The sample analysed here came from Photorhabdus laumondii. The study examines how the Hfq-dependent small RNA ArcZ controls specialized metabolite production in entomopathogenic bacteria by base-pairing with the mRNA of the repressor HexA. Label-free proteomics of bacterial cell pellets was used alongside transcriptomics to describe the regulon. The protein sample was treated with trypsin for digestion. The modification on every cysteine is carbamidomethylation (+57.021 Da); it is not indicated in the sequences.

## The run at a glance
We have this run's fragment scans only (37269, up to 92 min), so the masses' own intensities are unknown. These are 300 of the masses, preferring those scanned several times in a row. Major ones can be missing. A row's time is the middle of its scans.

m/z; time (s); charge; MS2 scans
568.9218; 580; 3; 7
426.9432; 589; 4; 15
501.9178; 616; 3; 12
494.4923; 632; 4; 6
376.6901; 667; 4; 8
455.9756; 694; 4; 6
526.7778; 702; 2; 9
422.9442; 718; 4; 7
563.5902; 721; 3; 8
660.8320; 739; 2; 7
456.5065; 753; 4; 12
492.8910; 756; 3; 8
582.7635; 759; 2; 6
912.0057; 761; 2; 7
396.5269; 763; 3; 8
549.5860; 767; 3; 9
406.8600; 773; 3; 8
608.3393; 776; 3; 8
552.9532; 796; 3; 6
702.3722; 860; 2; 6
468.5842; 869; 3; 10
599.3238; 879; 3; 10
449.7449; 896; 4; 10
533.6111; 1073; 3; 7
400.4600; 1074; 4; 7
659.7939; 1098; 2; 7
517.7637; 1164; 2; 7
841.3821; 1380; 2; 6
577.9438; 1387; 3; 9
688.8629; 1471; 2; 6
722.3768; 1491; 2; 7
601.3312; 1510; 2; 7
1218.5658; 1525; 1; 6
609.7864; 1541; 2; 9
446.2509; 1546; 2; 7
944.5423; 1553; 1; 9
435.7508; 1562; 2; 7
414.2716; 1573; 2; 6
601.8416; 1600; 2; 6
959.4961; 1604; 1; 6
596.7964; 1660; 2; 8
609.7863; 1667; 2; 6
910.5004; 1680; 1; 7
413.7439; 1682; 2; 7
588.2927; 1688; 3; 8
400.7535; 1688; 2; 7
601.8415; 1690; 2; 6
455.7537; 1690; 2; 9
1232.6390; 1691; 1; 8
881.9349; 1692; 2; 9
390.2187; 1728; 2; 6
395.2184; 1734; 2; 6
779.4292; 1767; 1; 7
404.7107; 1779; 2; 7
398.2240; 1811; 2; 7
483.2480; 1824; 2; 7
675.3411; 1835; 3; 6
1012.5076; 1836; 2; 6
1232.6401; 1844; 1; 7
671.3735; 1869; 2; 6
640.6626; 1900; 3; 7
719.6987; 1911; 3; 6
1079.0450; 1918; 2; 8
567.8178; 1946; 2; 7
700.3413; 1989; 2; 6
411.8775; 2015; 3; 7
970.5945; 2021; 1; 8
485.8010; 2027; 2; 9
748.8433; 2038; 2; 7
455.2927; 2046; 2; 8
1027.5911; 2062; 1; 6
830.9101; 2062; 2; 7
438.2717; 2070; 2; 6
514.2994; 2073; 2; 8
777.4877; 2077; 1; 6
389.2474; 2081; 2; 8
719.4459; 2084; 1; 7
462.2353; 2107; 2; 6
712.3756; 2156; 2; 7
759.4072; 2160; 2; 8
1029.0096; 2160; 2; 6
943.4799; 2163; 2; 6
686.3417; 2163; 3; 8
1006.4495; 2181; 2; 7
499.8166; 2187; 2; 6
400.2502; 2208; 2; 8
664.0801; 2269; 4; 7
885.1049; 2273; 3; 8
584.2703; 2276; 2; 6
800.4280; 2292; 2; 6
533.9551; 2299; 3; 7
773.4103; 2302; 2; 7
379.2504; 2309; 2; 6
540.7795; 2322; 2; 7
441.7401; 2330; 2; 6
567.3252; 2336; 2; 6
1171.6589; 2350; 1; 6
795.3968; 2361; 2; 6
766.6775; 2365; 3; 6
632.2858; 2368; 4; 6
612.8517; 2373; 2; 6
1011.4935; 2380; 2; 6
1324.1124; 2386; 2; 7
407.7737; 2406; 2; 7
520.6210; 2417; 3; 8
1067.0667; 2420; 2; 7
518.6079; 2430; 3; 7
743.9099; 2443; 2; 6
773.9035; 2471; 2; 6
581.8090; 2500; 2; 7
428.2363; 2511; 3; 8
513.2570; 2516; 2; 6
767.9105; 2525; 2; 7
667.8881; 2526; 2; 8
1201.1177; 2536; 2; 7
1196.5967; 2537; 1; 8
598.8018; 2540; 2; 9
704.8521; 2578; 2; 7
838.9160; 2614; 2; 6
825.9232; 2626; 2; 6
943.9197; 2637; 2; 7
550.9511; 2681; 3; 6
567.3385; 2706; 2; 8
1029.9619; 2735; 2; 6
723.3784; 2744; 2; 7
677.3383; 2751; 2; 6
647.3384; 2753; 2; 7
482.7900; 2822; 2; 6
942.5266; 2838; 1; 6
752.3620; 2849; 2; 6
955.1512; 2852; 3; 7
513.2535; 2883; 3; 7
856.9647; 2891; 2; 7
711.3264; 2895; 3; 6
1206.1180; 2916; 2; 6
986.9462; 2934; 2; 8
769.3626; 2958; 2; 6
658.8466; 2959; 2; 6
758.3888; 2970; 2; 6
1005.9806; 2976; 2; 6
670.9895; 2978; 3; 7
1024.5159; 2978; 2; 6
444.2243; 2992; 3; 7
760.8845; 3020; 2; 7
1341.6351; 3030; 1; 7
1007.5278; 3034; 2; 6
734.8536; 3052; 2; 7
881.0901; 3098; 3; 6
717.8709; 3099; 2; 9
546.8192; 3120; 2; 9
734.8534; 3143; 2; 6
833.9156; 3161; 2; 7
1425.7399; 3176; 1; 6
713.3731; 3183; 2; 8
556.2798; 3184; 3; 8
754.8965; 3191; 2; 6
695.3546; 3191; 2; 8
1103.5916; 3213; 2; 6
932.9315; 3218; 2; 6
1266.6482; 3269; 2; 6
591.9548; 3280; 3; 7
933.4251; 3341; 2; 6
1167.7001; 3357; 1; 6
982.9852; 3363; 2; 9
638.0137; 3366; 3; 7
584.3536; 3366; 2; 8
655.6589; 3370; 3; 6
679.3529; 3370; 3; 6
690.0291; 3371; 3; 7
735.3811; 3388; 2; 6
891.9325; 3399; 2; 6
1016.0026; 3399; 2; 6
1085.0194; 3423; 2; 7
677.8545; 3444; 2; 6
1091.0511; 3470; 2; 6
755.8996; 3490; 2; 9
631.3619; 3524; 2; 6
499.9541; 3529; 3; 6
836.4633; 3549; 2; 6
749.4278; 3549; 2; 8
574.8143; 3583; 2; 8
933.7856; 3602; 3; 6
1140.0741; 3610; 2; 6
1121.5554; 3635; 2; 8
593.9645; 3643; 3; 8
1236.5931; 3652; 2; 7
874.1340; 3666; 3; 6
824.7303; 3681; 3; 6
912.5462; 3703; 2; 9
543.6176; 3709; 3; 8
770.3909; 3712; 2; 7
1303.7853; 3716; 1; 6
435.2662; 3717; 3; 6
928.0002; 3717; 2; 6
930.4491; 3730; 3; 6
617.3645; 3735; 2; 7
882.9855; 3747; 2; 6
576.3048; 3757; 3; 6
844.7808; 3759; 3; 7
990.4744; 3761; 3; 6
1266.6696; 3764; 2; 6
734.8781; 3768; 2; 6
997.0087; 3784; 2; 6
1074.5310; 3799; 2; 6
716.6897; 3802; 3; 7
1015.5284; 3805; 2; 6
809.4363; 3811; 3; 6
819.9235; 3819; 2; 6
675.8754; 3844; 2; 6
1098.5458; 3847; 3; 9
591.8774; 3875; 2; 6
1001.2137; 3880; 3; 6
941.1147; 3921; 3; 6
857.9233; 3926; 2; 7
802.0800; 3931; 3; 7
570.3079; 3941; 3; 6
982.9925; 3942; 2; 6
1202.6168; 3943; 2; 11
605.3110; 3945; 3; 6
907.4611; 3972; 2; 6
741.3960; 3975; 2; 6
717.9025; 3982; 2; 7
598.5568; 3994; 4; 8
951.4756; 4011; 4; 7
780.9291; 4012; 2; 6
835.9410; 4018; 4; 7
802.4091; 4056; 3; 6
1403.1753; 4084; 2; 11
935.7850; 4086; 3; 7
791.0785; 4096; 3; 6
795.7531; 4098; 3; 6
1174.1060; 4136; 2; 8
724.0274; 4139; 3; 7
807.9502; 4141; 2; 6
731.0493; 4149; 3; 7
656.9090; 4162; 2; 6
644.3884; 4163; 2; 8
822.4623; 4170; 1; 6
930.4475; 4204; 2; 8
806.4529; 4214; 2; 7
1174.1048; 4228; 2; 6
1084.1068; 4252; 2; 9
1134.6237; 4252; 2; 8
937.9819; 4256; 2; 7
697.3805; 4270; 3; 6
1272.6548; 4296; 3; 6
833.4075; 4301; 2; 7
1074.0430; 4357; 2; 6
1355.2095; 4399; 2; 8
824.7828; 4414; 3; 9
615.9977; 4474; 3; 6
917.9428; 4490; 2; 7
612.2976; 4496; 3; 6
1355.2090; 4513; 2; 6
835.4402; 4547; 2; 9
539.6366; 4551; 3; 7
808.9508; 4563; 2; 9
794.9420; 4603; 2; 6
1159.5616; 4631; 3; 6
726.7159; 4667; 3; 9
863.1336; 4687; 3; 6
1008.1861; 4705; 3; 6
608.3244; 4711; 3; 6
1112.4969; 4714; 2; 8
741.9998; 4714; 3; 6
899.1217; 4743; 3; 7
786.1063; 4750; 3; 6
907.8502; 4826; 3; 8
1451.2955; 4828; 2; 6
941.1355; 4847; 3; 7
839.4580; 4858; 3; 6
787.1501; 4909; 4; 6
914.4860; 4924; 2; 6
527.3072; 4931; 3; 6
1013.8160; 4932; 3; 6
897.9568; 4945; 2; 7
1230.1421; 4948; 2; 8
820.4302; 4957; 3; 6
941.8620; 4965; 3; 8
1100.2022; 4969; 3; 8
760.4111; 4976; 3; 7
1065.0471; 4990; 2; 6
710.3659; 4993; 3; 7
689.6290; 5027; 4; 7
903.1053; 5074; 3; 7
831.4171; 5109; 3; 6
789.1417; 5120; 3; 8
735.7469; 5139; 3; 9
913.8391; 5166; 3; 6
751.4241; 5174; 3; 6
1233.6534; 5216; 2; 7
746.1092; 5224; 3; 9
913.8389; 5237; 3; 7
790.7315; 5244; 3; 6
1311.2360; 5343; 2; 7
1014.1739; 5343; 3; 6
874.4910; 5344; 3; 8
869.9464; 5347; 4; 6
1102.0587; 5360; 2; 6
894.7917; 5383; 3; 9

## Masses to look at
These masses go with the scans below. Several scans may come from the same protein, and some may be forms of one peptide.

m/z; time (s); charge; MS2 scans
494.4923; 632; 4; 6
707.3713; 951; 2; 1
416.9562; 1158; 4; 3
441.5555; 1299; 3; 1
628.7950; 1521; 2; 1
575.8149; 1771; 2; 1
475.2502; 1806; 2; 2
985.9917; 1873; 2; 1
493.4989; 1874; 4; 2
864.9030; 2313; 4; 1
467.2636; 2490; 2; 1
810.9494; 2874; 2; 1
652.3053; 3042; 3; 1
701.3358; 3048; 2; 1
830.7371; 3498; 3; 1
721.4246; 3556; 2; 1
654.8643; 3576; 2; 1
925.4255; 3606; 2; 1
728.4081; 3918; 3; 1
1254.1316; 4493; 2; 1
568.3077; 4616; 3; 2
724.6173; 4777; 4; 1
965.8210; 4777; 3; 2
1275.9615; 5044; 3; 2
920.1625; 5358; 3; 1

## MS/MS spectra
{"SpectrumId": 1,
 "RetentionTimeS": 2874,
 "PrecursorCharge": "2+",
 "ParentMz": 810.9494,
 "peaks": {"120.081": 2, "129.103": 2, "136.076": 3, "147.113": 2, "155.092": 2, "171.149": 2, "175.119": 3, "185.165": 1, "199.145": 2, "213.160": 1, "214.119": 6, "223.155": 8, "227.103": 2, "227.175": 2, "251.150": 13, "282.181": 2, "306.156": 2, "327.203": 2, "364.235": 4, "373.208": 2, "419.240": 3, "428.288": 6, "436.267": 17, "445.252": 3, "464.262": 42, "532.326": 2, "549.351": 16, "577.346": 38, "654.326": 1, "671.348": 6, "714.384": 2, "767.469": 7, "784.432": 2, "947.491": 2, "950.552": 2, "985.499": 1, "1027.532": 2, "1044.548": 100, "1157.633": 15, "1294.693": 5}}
Candidates:
#1 GGVLHIPYLPEQAAR, 99%
Source protein: Pyrrolidone-carboxylate peptidase 2 (pcp2, Q7MZ76)
Annotation: 175.119 y1 | 445.252 y4 | 671.348 y6 | 784.432 y7 | 947.491 y8 | 1044.548 y9 | 1157.633 y10 | 1294.693 y11 | 214.119 b3 | 327.203 b4 | 464.262 b5 | 577.346 b6 | 419.240 b8++ | 950.552 b9 | 654.326 y6-NH3 | 436.267 a5 | 549.351 a6 | 185.165 int VL-CO | 213.160 int VL | 223.155 int LH-CO | 227.103 int PE | 251.150 int LH | 364.235 int LHI | 136.076 Y immonium

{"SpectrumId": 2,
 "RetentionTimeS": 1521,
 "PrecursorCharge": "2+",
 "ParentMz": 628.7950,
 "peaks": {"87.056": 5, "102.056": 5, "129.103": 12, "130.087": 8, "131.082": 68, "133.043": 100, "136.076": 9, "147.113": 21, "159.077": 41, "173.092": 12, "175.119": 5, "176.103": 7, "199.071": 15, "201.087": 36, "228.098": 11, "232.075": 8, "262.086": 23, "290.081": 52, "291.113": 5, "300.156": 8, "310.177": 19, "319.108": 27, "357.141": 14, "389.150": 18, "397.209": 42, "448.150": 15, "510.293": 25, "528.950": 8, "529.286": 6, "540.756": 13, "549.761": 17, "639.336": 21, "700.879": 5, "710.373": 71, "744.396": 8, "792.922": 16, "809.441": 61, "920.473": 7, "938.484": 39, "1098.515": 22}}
Candidates:
#1 SACEVAEISYK, 99%
Source protein: Catabolite activator protein (crp, A0A6L9JSV3)
Annotation: 147.113 y1 | 310.177 y2 | 397.209 y3 | 510.293 y4 | 639.336 y5 | 710.373 y6 | 809.441 y7 | 938.484 y8 | 1098.515 y9 | 549.761 y9++ | 159.077 b2 | 319.108 b3 | 448.150 b4 | 129.103 y1-H2O | 130.087 y1-NH3 | 920.473 y8-H2O | 540.756 y9-H2O++ | 131.082 a2 | 291.113 a3 | 173.092 int AE-CO | 201.087 int AE | 232.075 int AC | 262.086 int CE-CO | 290.081 int CE | 300.156 int EVA | 389.150 int CEV | 102.056 E immonium | 133.043 C(cam) immonium | 136.076 Y immonium

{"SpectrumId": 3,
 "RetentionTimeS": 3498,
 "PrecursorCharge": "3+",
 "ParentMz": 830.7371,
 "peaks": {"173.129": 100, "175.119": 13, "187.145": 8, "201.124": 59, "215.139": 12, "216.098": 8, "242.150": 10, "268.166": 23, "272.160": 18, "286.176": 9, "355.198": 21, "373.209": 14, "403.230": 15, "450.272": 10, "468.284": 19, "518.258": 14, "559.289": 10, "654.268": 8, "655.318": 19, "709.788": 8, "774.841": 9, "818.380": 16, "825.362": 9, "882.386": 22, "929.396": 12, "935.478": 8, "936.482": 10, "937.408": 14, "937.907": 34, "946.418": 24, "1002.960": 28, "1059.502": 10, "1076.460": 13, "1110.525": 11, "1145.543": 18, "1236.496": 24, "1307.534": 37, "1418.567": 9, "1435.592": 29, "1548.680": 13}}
Candidates:
#1 TVATLIQNTLQACEEYHDVER, 99%
Source protein: Bifunctional protein FolD (folD, Q7MZH1)
Annotation: 175.119 y1 | 403.230 y3 | 518.258 y4 | 655.318 y5 | 818.380 y6 | 1076.460 y8 | 1236.496 y9 | 1307.534 y10 | 654.268 y10++ | 1435.592 y11 | 1548.680 y12 | 774.841 y12++ | 825.362 y13++ | 882.386 y14++ | 946.418 y15++ | 1002.960 y16++ | 1059.502 y17++ | 1145.543 y19++ | 201.124 b2 | 272.160 b3 | 373.209 b4 | 1418.567 y11-NH3 | 709.788 y11-NH3++ | 937.408 y15-H2O++ | 937.907 y15-NH3++ | 355.198 b4-H2O | 468.284 b5-H2O | 173.129 a2 | 187.145 int TL-CO | 215.139 int TL | 216.098 int NT | 242.150 int IQ | 268.166 int ATL-H2O | 286.176 int ATL

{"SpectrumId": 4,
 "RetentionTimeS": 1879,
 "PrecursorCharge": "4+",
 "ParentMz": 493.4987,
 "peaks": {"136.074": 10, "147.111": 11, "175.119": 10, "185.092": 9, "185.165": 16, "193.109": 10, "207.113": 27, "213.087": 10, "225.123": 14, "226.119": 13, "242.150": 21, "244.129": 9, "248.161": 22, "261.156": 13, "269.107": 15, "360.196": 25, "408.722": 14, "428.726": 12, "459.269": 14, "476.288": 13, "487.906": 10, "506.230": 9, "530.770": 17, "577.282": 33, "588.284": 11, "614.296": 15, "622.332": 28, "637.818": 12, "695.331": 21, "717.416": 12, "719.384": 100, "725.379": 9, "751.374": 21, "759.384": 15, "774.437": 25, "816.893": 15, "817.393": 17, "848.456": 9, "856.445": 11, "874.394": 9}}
Candidates:
#1 IQPDKDVDGFHPYNIGR, 99%
Source protein: Bifunctional protein FolD (folD, Q7MZH1)
Annotation: 175.119 y1 | 459.269 y4 | 622.332 y5 | 719.384 y6 | 360.196 y6++ | 856.445 y7 | 428.726 y7++ | 530.770 y9++ | 588.284 y10++ | 637.818 y11++ | 695.331 y12++ | 759.384 y13++ | 816.893 y14++ | 577.282 y15+++ | 242.150 b2 | 225.123 b2-NH3 | 185.092 int PD-CO | 213.087 int PD | 226.119 int QP | 244.129 int DK | 136.074 Y immonium | 817.393 y14++ 13C

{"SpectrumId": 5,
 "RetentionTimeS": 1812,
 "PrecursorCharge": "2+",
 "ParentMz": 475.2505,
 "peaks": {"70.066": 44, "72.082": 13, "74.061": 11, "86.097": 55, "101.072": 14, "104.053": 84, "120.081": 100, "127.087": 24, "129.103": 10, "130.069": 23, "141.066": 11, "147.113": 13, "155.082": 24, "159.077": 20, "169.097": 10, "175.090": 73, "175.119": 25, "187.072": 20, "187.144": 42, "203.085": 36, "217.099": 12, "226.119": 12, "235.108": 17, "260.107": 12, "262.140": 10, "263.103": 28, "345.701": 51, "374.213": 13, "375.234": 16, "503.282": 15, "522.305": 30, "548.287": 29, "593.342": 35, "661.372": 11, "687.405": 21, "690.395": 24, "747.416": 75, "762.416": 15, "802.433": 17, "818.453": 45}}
Candidates:
#1 MAGPAFTVR, 99%
Source protein: Putative 4-hydroxy-4-methyl-2-oxoglutarate aldolase (GPY51_18830, A0A6L9JRR3)
Annotation: 175.119 y1 | 375.234 y3 | 522.305 y4 | 593.342 y5 | 690.395 y6 | 345.701 y6++ | 747.416 y7 | 374.213 y7++ | 818.453 y8 | 203.085 b2 | 260.107 b3 | 175.090 a2 | 127.087 int GP-CO | 155.082 int GP | 169.097 int PA | 226.119 int AGP | 70.066 P immonium | 72.082 V immonium | 74.061 T immonium | 104.053 M immonium | 120.081 F immonium

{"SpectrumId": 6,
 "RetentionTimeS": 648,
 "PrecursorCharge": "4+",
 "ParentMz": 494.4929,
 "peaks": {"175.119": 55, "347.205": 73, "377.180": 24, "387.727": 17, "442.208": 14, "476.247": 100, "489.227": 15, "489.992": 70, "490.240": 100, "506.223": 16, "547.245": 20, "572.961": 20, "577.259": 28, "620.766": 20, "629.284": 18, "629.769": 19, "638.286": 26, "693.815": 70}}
Candidates: unassigned

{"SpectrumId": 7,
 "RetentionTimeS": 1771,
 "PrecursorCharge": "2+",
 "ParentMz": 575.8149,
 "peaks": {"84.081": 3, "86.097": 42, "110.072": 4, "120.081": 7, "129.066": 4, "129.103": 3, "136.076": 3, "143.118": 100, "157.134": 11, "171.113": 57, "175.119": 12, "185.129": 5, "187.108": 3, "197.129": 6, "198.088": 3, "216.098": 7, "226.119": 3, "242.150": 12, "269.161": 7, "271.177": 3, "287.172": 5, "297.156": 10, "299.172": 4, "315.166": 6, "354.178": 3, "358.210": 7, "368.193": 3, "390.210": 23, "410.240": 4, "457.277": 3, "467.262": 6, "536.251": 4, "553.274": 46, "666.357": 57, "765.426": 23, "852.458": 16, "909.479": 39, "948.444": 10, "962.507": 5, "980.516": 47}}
Candidates:
#1 GIAGSVIYGSAR, 99%
Source protein: Putative 4-hydroxy-4-methyl-2-oxoglutarate aldolase (GPY51_18830, A0A6L9JRR3)
Annotation: 175.119 y1 | 390.210 y4 | 553.274 y5 | 666.357 y6 | 765.426 y7 | 852.458 y8 | 909.479 y9 | 980.516 y10 | 171.113 b2 | 242.150 b3 | 299.172 b4 | 536.251 y5-NH3 | 962.507 y10-H2O | 368.193 b5-H2O | 467.262 b6-H2O | 143.118 a2 | 271.177 a4 | 129.066 int AG | 157.134 int IA-CO | 185.129 int IA | 187.108 int SV | 198.088 int AGS-H2O | 216.098 int AGS | 315.166 int AGSV | 86.097 L/I immonium | 136.076 Y immonium

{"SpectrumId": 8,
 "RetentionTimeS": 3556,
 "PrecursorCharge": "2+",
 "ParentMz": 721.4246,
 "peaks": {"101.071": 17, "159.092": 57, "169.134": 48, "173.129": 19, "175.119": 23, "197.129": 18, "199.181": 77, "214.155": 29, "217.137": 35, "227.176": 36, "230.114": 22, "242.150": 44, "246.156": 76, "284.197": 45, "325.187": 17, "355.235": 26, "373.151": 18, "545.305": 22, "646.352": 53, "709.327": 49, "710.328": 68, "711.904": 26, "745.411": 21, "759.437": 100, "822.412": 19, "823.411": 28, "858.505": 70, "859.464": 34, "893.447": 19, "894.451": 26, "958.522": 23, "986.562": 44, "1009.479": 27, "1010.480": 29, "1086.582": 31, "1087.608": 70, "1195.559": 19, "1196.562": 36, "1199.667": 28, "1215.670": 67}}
Candidates:
#1 LLGATQVLTAIDAR, 99%
Source protein: tRNA threonylcarbamoyladenosine biosynthesis protein TsaB (tsaB, A0A6L9JL79)
Annotation: 175.119 y1 | 246.156 y2 | 545.305 y5 | 646.352 y6 | 759.437 y7 | 858.505 y8 | 986.562 y9 | 1087.608 y10 | 1215.670 y12 | 227.176 b2 | 284.197 b3 | 355.235 b4 | 199.181 a2 | 230.114 int TQ | 242.150 int LGA | 101.071 Q immonium

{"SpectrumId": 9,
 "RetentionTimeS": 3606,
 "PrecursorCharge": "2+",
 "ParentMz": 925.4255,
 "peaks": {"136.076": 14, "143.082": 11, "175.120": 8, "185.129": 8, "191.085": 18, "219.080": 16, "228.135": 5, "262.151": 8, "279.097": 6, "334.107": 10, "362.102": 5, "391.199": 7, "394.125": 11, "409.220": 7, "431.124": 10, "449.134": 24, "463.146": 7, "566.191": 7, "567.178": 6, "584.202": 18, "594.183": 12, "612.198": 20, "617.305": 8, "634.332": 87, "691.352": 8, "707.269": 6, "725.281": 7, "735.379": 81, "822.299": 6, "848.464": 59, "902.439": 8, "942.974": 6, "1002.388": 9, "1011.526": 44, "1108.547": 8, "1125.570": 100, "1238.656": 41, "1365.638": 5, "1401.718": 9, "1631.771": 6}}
Candidates:
#1 SMDDYINYITPQFSR, 99%
Source protein: Phosphoribulokinase (GPY51_12230, A0A6L9JNC3)
Annotation: 175.120 y1 | 262.151 y2 | 409.220 y3 | 634.332 y5 | 735.379 y6 | 848.464 y7 | 1011.526 y8 | 1125.570 y9 | 1238.656 y10 | 1401.718 y11 | 1631.771 y13 | 219.080 b2 | 334.107 b3 | 449.134 b4 | 612.198 b5 | 725.281 b6 | 1002.388 b8 | 617.305 y5-NH3 | 1108.547 y9-NH3 | 431.124 b4-H2O | 594.183 b5-H2O | 707.269 b6-H2O | 822.299 b7-NH3 | 191.085 a2 | 584.202 a5 | 228.135 int IN | 279.097 int DY | 362.102 int MDD | 391.199 int YIN | 394.125 int DDY | 136.076 Y immonium

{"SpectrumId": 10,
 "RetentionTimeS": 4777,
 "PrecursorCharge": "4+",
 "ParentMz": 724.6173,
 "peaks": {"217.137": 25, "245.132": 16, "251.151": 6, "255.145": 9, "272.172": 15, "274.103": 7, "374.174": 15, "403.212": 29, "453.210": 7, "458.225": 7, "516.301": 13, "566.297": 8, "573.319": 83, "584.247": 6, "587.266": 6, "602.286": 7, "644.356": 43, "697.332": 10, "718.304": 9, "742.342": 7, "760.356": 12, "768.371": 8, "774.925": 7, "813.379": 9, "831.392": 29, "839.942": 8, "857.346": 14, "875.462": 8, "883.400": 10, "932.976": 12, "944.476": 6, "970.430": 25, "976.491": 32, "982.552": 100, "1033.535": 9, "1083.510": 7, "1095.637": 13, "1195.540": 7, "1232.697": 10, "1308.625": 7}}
Candidates:
#1 LMELDSAAISDAMDSLHIPAGLAGIMPR, 99%
Source protein: Putative 4-hydroxy-4-methyl-2-oxoglutarate aldolase (GPY51_18830, A0A6L9JRR3)
Annotation: 272.172 y2 | 403.212 y3 | 516.301 y4 | 573.319 y5 | 644.356 y6 | 982.552 y10 | 1095.637 y11 | 1232.697 y12 | 839.942 y16++ | 875.462 y17++ | 932.976 y18++ | 976.491 y19++ | 245.132 b2 | 374.174 b3 | 602.286 b5 | 760.356 b7 | 831.392 b8 | 944.476 b9 | 255.145 y2-NH3 | 742.342 b7-H2O | 813.379 b8-H2O | 217.137 a2 | 251.151 int LH | 274.103 int DSA | 453.210 int DSLH

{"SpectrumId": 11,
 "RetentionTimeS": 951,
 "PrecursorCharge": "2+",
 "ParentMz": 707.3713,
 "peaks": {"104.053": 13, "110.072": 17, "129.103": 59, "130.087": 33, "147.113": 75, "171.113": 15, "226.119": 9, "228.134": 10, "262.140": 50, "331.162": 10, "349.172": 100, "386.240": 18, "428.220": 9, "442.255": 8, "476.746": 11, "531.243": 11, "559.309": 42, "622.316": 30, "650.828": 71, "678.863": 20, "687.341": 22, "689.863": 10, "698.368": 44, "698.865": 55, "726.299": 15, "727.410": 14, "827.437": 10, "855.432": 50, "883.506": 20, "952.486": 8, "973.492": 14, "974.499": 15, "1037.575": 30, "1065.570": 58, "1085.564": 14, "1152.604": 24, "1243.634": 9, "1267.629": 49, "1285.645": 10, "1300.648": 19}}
Candidates: no reliable match

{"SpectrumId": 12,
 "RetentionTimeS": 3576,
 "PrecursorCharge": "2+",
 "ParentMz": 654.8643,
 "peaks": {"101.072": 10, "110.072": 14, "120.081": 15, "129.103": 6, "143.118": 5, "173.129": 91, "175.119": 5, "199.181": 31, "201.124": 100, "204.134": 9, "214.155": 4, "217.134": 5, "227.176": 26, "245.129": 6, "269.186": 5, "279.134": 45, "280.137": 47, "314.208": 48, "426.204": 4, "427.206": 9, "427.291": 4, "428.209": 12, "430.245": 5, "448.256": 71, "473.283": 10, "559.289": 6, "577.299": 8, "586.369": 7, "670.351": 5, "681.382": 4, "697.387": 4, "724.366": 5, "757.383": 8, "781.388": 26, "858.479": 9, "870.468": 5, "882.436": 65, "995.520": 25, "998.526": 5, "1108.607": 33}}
Candidates:
#1 TVLITGFEPFGK, 99%
Source protein: Pyrrolidone-carboxylate peptidase 2 (pcp2, Q7MZ76)
Annotation: 204.134 y2 | 448.256 y4 | 577.299 y5 | 724.366 y6 | 781.388 y7 | 882.436 y8 | 995.520 y9 | 1108.607 y10 | 201.124 b2 | 314.208 b3 | 427.291 b4 | 129.103 y1-H2O | 430.245 y4-H2O | 559.289 y5-H2O | 173.129 a2 | 199.181 int LI-CO | 217.134 int PF-CO | 227.176 int LI | 245.129 int PF | 120.081 F immonium

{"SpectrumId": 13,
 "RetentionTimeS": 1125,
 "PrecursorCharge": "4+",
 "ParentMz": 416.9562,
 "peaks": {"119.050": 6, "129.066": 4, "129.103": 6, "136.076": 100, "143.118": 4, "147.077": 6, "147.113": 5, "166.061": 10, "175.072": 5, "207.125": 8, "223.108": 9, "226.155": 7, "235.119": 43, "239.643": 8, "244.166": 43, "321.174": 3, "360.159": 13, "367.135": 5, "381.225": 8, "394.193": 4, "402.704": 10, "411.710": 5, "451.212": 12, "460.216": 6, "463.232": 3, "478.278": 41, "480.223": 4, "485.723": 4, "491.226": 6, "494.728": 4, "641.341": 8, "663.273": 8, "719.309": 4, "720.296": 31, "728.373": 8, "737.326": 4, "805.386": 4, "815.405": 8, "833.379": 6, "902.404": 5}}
Candidates: not identified

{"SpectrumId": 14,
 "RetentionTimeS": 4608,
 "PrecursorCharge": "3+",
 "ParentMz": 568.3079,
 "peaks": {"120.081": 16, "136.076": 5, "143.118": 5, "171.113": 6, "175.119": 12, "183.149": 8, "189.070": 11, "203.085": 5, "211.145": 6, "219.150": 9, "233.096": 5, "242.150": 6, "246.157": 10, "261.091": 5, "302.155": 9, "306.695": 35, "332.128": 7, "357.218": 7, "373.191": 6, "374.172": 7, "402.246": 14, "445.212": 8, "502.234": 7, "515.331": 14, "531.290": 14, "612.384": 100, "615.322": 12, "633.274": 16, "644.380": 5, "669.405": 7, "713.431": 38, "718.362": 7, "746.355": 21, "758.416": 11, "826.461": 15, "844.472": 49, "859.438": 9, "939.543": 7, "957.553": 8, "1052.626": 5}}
Candidates:
#1 MGLAMELIMTPLVQR, 99%
Source protein: Phosphoribulokinase (GPY51_12230, A0A6L9JNC3)
Annotation: 175.119 y1 | 402.246 y3 | 515.331 y4 | 612.384 y5 | 306.695 y5++ | 713.431 y6 | 357.218 y6++ | 844.472 y7 | 957.553 y8 | 189.070 b2 | 302.155 b3 | 373.191 b4 | 633.274 b6 | 746.355 b7 | 859.438 b8 | 826.461 y7-H2O | 939.543 y8-H2O | 1052.626 y9-H2O | 718.362 a7 | 143.118 int GL-CO | 171.113 int GL | 183.149 int PL-CO | 203.085 int AM | 211.145 int PL | 233.096 int MT | 242.150 int GLA | 261.091 int ME | 332.128 int AME | 374.172 int MEL | 445.212 int LAME

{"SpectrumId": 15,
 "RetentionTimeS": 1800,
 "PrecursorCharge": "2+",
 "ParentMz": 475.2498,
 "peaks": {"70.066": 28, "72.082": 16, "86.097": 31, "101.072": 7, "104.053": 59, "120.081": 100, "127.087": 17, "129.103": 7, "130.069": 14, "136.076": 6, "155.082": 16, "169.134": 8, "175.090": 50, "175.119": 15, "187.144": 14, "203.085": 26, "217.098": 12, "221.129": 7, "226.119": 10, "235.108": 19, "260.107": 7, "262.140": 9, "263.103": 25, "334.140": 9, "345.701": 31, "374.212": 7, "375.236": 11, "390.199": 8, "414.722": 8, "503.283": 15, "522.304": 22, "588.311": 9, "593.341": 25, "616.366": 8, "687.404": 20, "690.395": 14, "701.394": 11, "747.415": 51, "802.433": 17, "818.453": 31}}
Same precursor as scan 5 and at about the same time. The peaks in common include that scan's y3, y4, y5, y6, y6++, y7, y7++ and y8.
Candidates:
#1 MAGPAFTVR, 99%
Source protein: Putative 4-hydroxy-4-methyl-2-oxoglutarate aldolase (GPY51_18830, A0A6L9JRR3)
Annotation: 175.119 y1 | 375.236 y3 | 522.304 y4 | 593.341 y5 | 690.395 y6 | 345.701 y6++ | 747.415 y7 | 374.212 y7++ | 818.453 y8 | 203.085 b2 | 260.107 b3 | 175.090 a2 | 127.087 int GP-CO | 155.082 int GP | 226.119 int AGP | 70.066 P immonium | 72.082 V immonium | 104.053 M immonium | 120.081 F immonium

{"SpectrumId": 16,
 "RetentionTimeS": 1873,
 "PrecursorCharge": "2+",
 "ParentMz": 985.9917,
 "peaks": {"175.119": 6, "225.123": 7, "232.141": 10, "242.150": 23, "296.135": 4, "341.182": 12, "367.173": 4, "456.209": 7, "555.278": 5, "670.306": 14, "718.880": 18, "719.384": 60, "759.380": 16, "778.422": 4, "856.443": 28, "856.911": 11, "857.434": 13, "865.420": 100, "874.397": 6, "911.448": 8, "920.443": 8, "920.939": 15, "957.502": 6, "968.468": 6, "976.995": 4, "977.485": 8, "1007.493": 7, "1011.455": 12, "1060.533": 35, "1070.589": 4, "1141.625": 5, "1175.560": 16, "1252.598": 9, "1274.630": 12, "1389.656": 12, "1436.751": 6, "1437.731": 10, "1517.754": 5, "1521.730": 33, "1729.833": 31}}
Same neutral mass as scan 4, at another charge and at about the same time. Shared peaks include scan 4's b2, y1, y6, y7 and y13++.
Candidates:
#1 IQPDKDVDGFHPYNIGR, 99%
Source protein: Bifunctional protein FolD (folD, Q7MZH1)
Annotation: 175.119 y1 | 232.141 y2 | 719.384 y6 | 856.443 y7 | 1060.533 y9 | 1175.560 y10 | 1274.630 y11 | 1389.656 y12 | 1517.754 y13 | 759.380 y13++ | 1729.833 y15 | 865.420 y15++ | 242.150 b2 | 911.448 b8 | 968.468 b9 | 1252.598 b11 | 856.911 y15-NH3++ | 920.443 y16-H2O++ | 920.939 y16-NH3++ | 225.123 b2-NH3 | 977.485 prec-NH3++ | 341.182 int PDK | 456.209 int PDKD | 555.278 int PDKDV | 670.306 int PDKDVD | 857.434 y7 13C

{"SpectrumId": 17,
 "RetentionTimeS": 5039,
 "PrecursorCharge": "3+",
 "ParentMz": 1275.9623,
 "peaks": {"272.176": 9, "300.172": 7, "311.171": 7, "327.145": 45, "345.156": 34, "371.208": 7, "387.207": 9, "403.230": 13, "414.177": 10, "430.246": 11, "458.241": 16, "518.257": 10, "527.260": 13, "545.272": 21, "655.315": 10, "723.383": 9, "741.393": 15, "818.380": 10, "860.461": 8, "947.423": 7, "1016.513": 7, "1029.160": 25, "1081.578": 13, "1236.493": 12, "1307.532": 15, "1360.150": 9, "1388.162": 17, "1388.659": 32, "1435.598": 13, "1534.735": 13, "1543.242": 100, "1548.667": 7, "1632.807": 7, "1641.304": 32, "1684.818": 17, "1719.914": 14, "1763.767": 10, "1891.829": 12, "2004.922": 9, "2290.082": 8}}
Relative to scan 3, this peptide measures about 1335.68 Da heavier. Recurring here: that scan's y3, y4, y5, y6, y9, y10, y11 and y12.
Candidates:
#1 ASWISPVPGGVGPMTVATLIQNTLQACEEYHDVER, 99%
Source protein: Bifunctional protein FolD (folD, Q7MZH1)
Annotation: 403.230 y3 | 518.257 y4 | 655.315 y5 | 818.380 y6 | 947.423 y7 | 1236.493 y9 | 1307.532 y10 | 1435.598 y11 | 1548.667 y12 | 1763.767 y14 | 1891.829 y15 | 2004.922 y16 | 2290.082 y19 | 1388.162 y24++ | 1543.242 y28++ | 1641.304 y30++ | 1684.818 y31++ | 345.156 b3 | 458.241 b4 | 545.272 b5 | 741.393 b7 | 1534.735 y28-NH3++ | 327.145 b3-H2O | 527.260 b5-H2O | 723.383 b7-H2O | 430.246 a4 | 272.176 int WI-CO | 300.172 int WI | 311.171 int VPGG | 387.207 int SWI | 1388.659 y24++ 13C

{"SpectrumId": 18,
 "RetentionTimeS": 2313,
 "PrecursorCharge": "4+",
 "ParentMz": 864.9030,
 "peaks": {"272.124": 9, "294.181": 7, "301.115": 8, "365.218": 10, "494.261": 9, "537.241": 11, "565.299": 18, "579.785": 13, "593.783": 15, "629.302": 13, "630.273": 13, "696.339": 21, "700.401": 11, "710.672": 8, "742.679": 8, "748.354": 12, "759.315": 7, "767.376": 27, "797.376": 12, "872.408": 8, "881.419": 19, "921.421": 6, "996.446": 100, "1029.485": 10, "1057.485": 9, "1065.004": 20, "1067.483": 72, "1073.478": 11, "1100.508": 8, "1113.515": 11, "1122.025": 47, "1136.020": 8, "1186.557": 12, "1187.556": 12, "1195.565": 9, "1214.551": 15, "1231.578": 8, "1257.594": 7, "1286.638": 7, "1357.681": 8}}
Candidates: not identified

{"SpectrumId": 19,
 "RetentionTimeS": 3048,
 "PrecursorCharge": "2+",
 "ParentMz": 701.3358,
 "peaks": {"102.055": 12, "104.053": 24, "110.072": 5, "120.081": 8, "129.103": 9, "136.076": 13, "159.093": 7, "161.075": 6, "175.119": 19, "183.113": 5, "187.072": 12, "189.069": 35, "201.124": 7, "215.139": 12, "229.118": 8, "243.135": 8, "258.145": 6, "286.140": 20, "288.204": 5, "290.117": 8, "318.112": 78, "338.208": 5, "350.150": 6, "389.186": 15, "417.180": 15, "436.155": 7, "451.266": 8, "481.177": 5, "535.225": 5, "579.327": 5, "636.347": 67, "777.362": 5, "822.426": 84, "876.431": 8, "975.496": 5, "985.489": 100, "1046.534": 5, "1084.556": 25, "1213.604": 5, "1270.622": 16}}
Candidates:
#1 MGEVYWGQYIR, 99%
Source protein: tRNA threonylcarbamoyladenosine biosynthesis protein TsaB (tsaB, A0A6L9JL79)
Annotation: 175.119 y1 | 288.204 y2 | 451.266 y3 | 579.327 y4 | 636.347 y5 | 822.426 y6 | 985.489 y7 | 1084.556 y8 | 1213.604 y9 | 1270.622 y10 | 189.069 b2 | 318.112 b3 | 417.180 b4 | 161.075 a2 | 290.117 a3 | 389.186 a4 | 187.072 int GE | 201.124 int EV-CO | 229.118 int EV | 286.140 int GEV | 350.150 int YW | 535.225 int YWGQ | 102.055 E immonium | 104.053 M immonium | 136.076 Y immonium | 159.093 W immonium

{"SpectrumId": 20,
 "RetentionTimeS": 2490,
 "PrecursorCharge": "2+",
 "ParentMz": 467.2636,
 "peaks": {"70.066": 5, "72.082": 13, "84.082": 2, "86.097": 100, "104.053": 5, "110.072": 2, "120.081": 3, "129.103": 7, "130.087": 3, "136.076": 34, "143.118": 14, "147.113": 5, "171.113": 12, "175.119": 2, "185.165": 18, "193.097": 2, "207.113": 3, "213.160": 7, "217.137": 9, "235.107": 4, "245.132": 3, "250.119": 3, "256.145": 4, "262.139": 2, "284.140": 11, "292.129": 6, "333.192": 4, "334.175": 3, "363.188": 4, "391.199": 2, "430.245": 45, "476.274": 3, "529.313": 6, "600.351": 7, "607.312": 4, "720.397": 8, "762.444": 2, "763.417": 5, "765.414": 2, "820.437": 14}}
Candidates:
#1 LGYAVPWK, 99%
Source protein: Putative 4-hydroxy-4-methyl-2-oxoglutarate aldolase (GPY51_18830, A0A6L9JRR3)
Annotation: 147.113 y1 | 333.192 y2 | 430.245 y3 | 529.313 y4 | 600.351 y5 | 763.417 y6 | 820.437 y7 | 171.113 b2 | 334.175 b3 | 129.103 y1-H2O | 130.087 y1-NH3 | 143.118 a2 | 207.113 int YA-CO | 235.107 int YA | 256.145 int PW-CO | 284.140 int PW | 292.129 int GYA | 391.199 int GYAV | 70.066 P immonium | 72.082 V immonium | 84.082 K-NH3 immonium | 86.097 L/I immonium | 136.076 Y immonium
Likely co-fragmented peptide: LVIMLTDK/2 at m/z 466.78, with 213.160 b2 | 262.139 y2 | 363.188 y3 | 476.274 y4 | 607.312 y5 | 720.397 y6

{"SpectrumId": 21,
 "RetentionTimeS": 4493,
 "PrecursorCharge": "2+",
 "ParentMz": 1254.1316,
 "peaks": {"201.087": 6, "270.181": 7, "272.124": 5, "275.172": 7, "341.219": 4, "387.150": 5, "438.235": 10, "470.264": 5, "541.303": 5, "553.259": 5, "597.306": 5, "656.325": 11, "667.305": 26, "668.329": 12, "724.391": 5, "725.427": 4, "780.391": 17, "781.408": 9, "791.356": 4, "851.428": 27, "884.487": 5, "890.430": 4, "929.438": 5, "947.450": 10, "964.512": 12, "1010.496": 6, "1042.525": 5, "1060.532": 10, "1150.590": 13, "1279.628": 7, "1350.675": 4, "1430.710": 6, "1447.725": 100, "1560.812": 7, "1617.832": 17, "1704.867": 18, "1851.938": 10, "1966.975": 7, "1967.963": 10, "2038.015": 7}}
Candidates:
#1 LGVAEADFSGLPAEWLAINDYGAK, 99%
Source protein: Chromosome partition protein MukF (mukF, Q7N6B9)
Annotation: 275.172 y3 | 438.235 y4 | 553.259 y5 | 667.305 y6 | 780.391 y7 | 851.428 y8 | 964.512 y9 | 1150.590 y10 | 1279.628 y11 | 1350.675 y12 | 1447.725 y13 | 1560.812 y14 | 1617.832 y15 | 1704.867 y16 | 1851.938 y17 | 1966.975 y18 | 2038.015 y19 | 270.181 b3 | 341.219 b4 | 470.264 b5 | 541.303 b6 | 656.325 b7 | 890.430 b9 | 947.450 b10 | 1060.532 b11 | 1430.710 y13-NH3 | 1010.496 y19-H2O++ | 929.438 b10-H2O | 1042.525 b11-H2O | 201.087 int AE | 272.124 int AEA | 387.150 int AEAD | 597.306 int PAEWL | 1967.963 y18 13C

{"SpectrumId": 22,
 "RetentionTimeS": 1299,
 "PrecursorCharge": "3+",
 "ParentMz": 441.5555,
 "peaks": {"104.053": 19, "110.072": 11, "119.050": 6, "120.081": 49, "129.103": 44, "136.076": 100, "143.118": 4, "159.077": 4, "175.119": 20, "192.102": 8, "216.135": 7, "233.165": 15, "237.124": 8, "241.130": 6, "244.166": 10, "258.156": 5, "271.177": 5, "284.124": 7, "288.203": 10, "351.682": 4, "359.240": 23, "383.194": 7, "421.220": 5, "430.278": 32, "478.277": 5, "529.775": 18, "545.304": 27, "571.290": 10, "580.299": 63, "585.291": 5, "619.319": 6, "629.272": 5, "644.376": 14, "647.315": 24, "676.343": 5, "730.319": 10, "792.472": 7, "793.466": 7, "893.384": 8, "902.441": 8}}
Candidates:
#1 YTRPEMDAAIR, 99%
Source protein: Phosphoribulokinase (GPY51_12230, A0A6L9JNC3)
Annotation: 175.119 y1 | 288.203 y2 | 359.240 y3 | 430.278 y4 | 545.304 y5 | 676.343 y6 | 902.441 y8 | 529.775 y9++ | 580.299 y10++ | 421.220 b3 | 647.315 b5 | 893.384 b7 | 271.177 y2-NH3 | 571.290 y10-H2O++ | 237.124 a2 | 619.319 a5 | 258.156 int TR | 104.053 M immonium | 136.076 Y immonium

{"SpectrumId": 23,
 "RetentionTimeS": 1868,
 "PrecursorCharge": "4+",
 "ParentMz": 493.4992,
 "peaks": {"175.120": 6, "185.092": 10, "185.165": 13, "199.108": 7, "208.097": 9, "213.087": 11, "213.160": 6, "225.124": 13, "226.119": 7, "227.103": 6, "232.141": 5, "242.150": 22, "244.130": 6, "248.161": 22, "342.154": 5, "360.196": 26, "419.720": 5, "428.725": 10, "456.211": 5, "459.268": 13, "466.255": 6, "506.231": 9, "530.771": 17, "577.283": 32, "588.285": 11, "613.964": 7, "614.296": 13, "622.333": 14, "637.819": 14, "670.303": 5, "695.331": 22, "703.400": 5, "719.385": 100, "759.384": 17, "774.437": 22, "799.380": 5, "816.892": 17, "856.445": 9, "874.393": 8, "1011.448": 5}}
Same neutral mass as scan 16, in a different charge state and at about the same time. Recurring here: that scan's b2, y1, y2, y6, y7 and y13++.
Candidates:
#1 IQPDKDVDGFHPYNIGR, 99%
Source protein: Bifunctional protein FolD (folD, Q7MZH1)
Annotation: 175.120 y1 | 232.141 y2 | 459.268 y4 | 622.333 y5 | 719.385 y6 | 360.196 y6++ | 856.445 y7 | 428.725 y7++ | 530.771 y9++ | 588.285 y10++ | 637.819 y11++ | 695.331 y12++ | 759.384 y13++ | 816.892 y14++ | 577.283 y15+++ | 242.150 b2 | 225.124 b2-NH3 | 185.092 int PD-CO | 213.087 int PD | 226.119 int QP | 244.130 int DK | 342.154 int GFH | 456.211 int PDKD | 670.303 int PDKDVD

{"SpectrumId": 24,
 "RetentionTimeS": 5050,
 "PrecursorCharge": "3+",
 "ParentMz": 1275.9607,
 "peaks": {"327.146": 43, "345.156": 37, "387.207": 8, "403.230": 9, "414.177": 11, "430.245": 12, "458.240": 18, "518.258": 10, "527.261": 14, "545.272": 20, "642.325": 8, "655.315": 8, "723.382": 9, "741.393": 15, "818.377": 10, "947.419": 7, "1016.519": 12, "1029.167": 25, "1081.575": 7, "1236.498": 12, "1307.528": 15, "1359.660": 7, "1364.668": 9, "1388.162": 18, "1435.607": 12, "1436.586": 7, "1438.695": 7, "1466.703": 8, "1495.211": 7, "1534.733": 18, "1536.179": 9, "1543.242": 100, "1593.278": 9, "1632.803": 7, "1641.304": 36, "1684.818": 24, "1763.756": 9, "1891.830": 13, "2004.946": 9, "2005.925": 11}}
Same precursor as scan 17 and at about the same time. The peaks in common include that scan's y10, y11, y14, y15, y24++, y28++, y30++ and y31++.
Candidates:
#1 ASWISPVPGGVGPMTVATLIQNTLQACEEYHDVER, 99%
Source protein: Bifunctional protein FolD (folD, Q7MZH1)
Annotation: 403.230 y3 | 518.258 y4 | 655.315 y5 | 818.377 y6 | 947.419 y7 | 1236.498 y9 | 1307.528 y10 | 1435.607 y11 | 1763.756 y14 | 1891.830 y15 | 1359.660 y23++ | 1388.162 y24++ | 1543.242 y28++ | 1641.304 y30++ | 1684.818 y31++ | 345.156 b3 | 458.240 b4 | 545.272 b5 | 642.325 b6 | 741.393 b7 | 1534.733 y28-NH3++ | 1632.803 y30-NH3++ | 327.146 b3-H2O | 527.261 b5-H2O | 723.382 b7-H2O | 430.245 a4 | 387.207 int SWI | 1436.586 y11 13C

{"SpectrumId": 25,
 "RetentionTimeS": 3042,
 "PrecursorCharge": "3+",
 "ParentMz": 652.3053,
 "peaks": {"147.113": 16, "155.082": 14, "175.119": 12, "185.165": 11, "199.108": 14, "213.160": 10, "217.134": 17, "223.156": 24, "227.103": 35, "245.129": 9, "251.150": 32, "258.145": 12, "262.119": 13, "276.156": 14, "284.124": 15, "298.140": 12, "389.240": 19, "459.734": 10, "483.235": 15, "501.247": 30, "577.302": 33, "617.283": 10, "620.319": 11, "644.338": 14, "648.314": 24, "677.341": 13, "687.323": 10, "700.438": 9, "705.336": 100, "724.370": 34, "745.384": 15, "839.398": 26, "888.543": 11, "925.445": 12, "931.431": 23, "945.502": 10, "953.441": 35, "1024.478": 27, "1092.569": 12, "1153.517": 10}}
Candidates:
#1 HISYFGPEANDFGMLEK, 99%
Source protein: Phosphoribulokinase (GPY51_12230, A0A6L9JNC3)
Annotation: 147.113 y1 | 276.156 y2 | 389.240 y3 | 577.302 y5 | 724.370 y6 | 839.398 y7 | 953.441 y8 | 1024.478 y9 | 1153.517 y10 | 251.150 b2 | 501.247 b4 | 648.314 b5 | 705.336 b6 | 931.431 b8 | 258.145 y2-H2O | 617.283 y11-NH3++ | 483.235 b4-H2O | 687.323 b6-H2O | 223.156 a2 | 620.319 a5 | 677.341 a6 | 155.082 int GP | 199.108 int PE-CO | 217.134 int ML-CO | 227.103 int PE | 245.129 int ML | 284.124 int GPE | 298.140 int PEA
Likely co-fragmented peptide: LVFSITPDASVR/2 at m/z 652.86, with 175.119 y1 | 213.160 b2 | 644.338 y6 | 745.384 y7 | 945.502 y9 | 1092.569 y10

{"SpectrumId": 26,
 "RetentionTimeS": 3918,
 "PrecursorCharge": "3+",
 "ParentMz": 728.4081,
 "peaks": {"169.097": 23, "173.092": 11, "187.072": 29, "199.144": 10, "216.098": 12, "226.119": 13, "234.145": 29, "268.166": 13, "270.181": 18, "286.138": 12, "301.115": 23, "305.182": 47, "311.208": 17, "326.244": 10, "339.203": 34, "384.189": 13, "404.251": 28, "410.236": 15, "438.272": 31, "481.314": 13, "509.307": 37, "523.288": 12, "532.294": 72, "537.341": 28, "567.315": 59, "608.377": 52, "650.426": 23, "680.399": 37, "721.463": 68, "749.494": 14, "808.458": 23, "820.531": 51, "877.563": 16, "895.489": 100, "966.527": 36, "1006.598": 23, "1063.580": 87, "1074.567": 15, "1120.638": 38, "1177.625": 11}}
Candidates:
#1 APGLAVVLVGENPASQIYVASK, 99%
Source protein: Bifunctional protein FolD (folD, Q7MZH1)
Annotation: 234.145 y2 | 305.182 y3 | 404.251 y4 | 567.315 y5 | 680.399 y6 | 808.458 y7 | 895.489 y8 | 966.527 y9 | 1063.580 y10 | 532.294 y10++ | 1177.625 y11 | 169.097 b2 | 226.119 b3 | 339.203 b4 | 410.236 b5 | 509.307 b6 | 608.377 b7 | 721.463 b8 | 820.531 b9 | 1006.598 b11 | 1120.638 b12 | 523.288 y10-H2O++ | 311.208 a4 | 481.314 a6 | 187.072 int GE | 199.144 int VV | 216.098 int SQ | 268.166 int PGL | 270.181 int AVV | 286.138 int VGE | 301.115 int GEN | 384.189 int PASQ | 438.272 int PGLAV | 537.341 int PGLAVV

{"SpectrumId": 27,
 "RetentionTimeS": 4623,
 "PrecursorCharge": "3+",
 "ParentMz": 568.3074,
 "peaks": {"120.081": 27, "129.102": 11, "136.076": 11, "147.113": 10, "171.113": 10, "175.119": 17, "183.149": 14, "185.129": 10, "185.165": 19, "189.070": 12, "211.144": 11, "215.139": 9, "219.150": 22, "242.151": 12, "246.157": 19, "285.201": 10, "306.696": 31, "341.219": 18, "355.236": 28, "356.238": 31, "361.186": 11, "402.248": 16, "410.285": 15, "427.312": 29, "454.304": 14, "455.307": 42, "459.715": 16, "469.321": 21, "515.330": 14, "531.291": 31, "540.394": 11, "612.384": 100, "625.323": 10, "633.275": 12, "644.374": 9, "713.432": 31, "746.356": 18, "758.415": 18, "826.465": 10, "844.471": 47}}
Same precursor as scan 14 and at about the same time. The peaks in common include that scan's b7, y1, y3, y4, y5, y5++, y6 and y7.
Candidates:
#1 MGLAMELIMTPLVQR, 99%
Source protein: Phosphoribulokinase (GPY51_12230, A0A6L9JNC3)
Annotation: 175.119 y1 | 402.248 y3 | 515.330 y4 | 612.384 y5 | 306.696 y5++ | 713.432 y6 | 844.471 y7 | 189.070 b2 | 633.275 b6 | 746.356 b7 | 826.465 y7-H2O | 242.151 int GLA | 341.219 int LVQ

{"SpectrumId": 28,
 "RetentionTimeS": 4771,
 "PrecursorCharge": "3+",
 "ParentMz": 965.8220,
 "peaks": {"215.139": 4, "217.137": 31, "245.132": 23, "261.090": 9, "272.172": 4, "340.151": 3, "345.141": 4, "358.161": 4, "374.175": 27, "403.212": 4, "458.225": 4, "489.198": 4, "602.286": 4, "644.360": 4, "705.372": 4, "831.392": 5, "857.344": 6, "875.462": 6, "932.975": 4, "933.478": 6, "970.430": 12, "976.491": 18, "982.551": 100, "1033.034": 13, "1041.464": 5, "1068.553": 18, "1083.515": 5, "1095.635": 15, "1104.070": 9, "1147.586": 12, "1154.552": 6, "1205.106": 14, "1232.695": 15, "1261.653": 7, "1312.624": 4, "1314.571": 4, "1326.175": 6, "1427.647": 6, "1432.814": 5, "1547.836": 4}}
The same neutral mass as scan 10, at another charge and at about the same time. Recurring here: that scan's y3, y6, y10, y11, y12, y17++, y18++ and y19++.
Candidates:
#1 LMELDSAAISDAMDSLHIPAGLAGIMPR, 99%
Source protein: Putative 4-hydroxy-4-methyl-2-oxoglutarate aldolase (GPY51_18830, A0A6L9JRR3)
Annotation: 272.172 y2 | 403.212 y3 | 644.360 y6 | 982.551 y10 | 1095.635 y11 | 1232.695 y12 | 1432.814 y14 | 1547.836 y15 | 875.462 y17++ | 932.975 y18++ | 976.491 y19++ | 1033.034 y20++ | 1068.553 y21++ | 1104.070 y22++ | 1147.586 y23++ | 1205.106 y24++ | 1261.653 y25++ | 1326.175 y26++ | 245.132 b2 | 374.175 b3 | 602.286 b5 | 831.392 b8 | 217.137 a2 | 261.090 int ME | 340.151 int ELD-H2O | 345.141 int DSAA | 358.161 int ELD | 489.198 int MELD | 933.478 y18++ 13C

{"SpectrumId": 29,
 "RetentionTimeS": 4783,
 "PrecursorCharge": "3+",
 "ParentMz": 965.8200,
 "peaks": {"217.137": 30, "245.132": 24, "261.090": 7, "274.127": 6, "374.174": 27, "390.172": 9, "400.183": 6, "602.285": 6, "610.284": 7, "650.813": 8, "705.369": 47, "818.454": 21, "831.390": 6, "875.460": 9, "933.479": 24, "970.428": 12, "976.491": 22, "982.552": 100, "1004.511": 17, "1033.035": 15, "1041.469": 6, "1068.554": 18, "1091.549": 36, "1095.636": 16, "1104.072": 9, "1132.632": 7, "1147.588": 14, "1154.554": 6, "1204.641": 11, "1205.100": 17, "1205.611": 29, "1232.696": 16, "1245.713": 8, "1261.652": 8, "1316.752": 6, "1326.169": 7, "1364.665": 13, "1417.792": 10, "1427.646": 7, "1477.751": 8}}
The same neutral mass as scan 10, in a different charge state and at about the same time. The peaks in common include that scan's b3, b5, b8, y10, y11, y12, y17++ and y19++.
Candidates:
#1 LMELDSAAISDAMDSLHIPAGLAGIMPR, 90%
Source protein: Putative 4-hydroxy-4-methyl-2-oxoglutarate aldolase (GPY51_18830, A0A6L9JRR3)
Annotation: 982.552 y10 | 1095.636 y11 | 1232.696 y12 | 875.460 y17++ | 976.491 y19++ | 1033.035 y20++ | 1068.554 y21++ | 1104.072 y22++ | 1147.588 y23++ | 1205.100 y24++ | 1261.652 y25++ | 1326.169 y26++ | 245.132 b2 | 374.174 b3 | 602.285 b5 | 831.390 b8 | 217.137 a2 | 261.090 int ME | 1205.611 y24++ 13C

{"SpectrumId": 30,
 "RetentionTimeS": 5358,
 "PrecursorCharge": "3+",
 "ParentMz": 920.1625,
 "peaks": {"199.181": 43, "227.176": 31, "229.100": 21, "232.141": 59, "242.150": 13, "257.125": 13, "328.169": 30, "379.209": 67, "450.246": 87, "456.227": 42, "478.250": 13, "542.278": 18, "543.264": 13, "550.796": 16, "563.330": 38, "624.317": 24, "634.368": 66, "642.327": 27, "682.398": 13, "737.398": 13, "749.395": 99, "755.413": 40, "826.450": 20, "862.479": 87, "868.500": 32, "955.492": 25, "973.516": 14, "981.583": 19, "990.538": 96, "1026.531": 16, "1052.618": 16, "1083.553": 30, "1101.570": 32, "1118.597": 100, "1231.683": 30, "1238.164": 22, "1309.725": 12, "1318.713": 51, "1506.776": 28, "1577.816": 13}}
Candidates:
#1 ILPMVQSVLAEAGMSLQQLDALAFGR, 99%
Source protein: tRNA threonylcarbamoyladenosine biosynthesis protein TsaB (tsaB, A0A6L9JL79)
Annotation: 232.141 y2 | 379.209 y3 | 450.246 y4 | 563.330 y5 | 634.368 y6 | 749.395 y7 | 862.479 y8 | 990.538 y9 | 1118.597 y10 | 1231.683 y11 | 1318.713 y12 | 1506.776 y14 | 1577.816 y15 | 227.176 b2 | 682.398 b6 | 868.500 b8 | 981.583 b9 | 1052.618 b10 | 1309.725 b13 | 973.516 y9-NH3 | 1101.570 y10-NH3 | 550.796 y10-H2O++ | 199.181 a2 | 229.100 int PM | 242.150 int LQ | 257.125 int QQ | 328.169 int PMV | 456.227 int PMVQ | 543.264 int PMVQS | 642.327 int PMVQSV

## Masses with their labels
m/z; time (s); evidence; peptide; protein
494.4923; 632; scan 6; unknown; -
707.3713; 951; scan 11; unknown; -
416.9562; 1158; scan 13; unknown; -
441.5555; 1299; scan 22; YTRPEMDAAIR; Phosphoribulokinase (A0A6L9JNC3)
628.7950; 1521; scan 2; SACEVAEISYK; crp
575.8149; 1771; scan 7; GIAGSVIYGSAR; Putative 4-hydroxy-4-methyl-2-oxoglutarate aldolase (A0A6L9JRR3)
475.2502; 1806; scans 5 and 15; MAGPAFTVR; Putative 4-hydroxy-4-methyl-2-oxoglutarate aldolase (A0A6L9JRR3)
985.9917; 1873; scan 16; IQPDKDVDGFHPYNIGR; folD
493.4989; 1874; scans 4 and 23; IQPDKDVDGFHPYNIGR; folD
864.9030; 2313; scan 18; unknown; -
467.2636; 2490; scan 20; LGYAVPWK; Putative 4-hydroxy-4-methyl-2-oxoglutarate aldolase (A0A6L9JRR3)
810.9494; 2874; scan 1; GGVLHIPYLPEQAAR; pcp2
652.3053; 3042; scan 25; HISYFGPEANDFGMLEK; Phosphoribulokinase (A0A6L9JNC3)
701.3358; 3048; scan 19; MGEVYWGQYIR; tsaB
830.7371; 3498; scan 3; TVATLIQNTLQACEEYHDVER; folD
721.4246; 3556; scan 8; LLGATQVLTAIDAR; tsaB
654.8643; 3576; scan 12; TVLITGFEPFGK; pcp2
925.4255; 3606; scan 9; SMDDYINYITPQFSR; Phosphoribulokinase (A0A6L9JNC3)
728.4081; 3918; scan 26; APGLAVVLVGENPASQIYVASK; folD
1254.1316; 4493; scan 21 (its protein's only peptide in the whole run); LGVAEADFSGLPAEWLAINDYGAK; mukF (rests on one peptide)
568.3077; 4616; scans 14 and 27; MGLAMELIMTPLVQR; Phosphoribulokinase (A0A6L9JNC3)
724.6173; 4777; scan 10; LMELDSAAISDAMDSLHIPAGLAGIMPR; Putative 4-hydroxy-4-methyl-2-oxoglutarate aldolase (A0A6L9JRR3)
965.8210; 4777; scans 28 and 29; LMELDSAAISDAMDSLHIPAGLAGIMPR; Putative 4-hydroxy-4-methyl-2-oxoglutarate aldolase (A0A6L9JRR3)
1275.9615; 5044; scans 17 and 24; ASWISPVPGGVGPMTVATLIQNTLQACEEYHDVER; folD
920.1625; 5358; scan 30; ILPMVQSVLAEAGMSLQQLDALAFGR; tsaB

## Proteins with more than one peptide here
- Scans 1 and 12: 2 peptides of Pyrrolidone-carboxylate peptidase 2 (pcp2, Q7MZ76). These scans cover residues 6-17 and 166-180 of its 218 residues.
- Scans 3, 4, 16, 17, 23, 24 and 26: 4 peptides of Bifunctional protein FolD (folD, Q7MZH1). These scans cover residues 33-54, 114-130 and 253-287 of its 291 residues.
- Scans 5, 7, 10, 15, 20, 28 and 29: 4 peptides of Putative 4-hydroxy-4-methyl-2-oxoglutarate aldolase (GPY51_18830, A0A6L9JRR3). These scans cover residues 13-40, 47-55, 107-118 and 215-222 of its 225 residues.
- Scans 8, 19 and 30: 3 peptides of tRNA threonylcarbamoyladenosine biosynthesis protein TsaB (tsaB, A0A6L9JL79). These scans cover residues 40-65 and 107-131 of its 231 residues.
- Scans 9, 14, 22, 25 and 27: 4 peptides of Phosphoribulokinase (GPY51_12230, A0A6L9JNC3). These scans cover residues 47-57, 65-81, 186-200 and 267-281 of its 289 residues.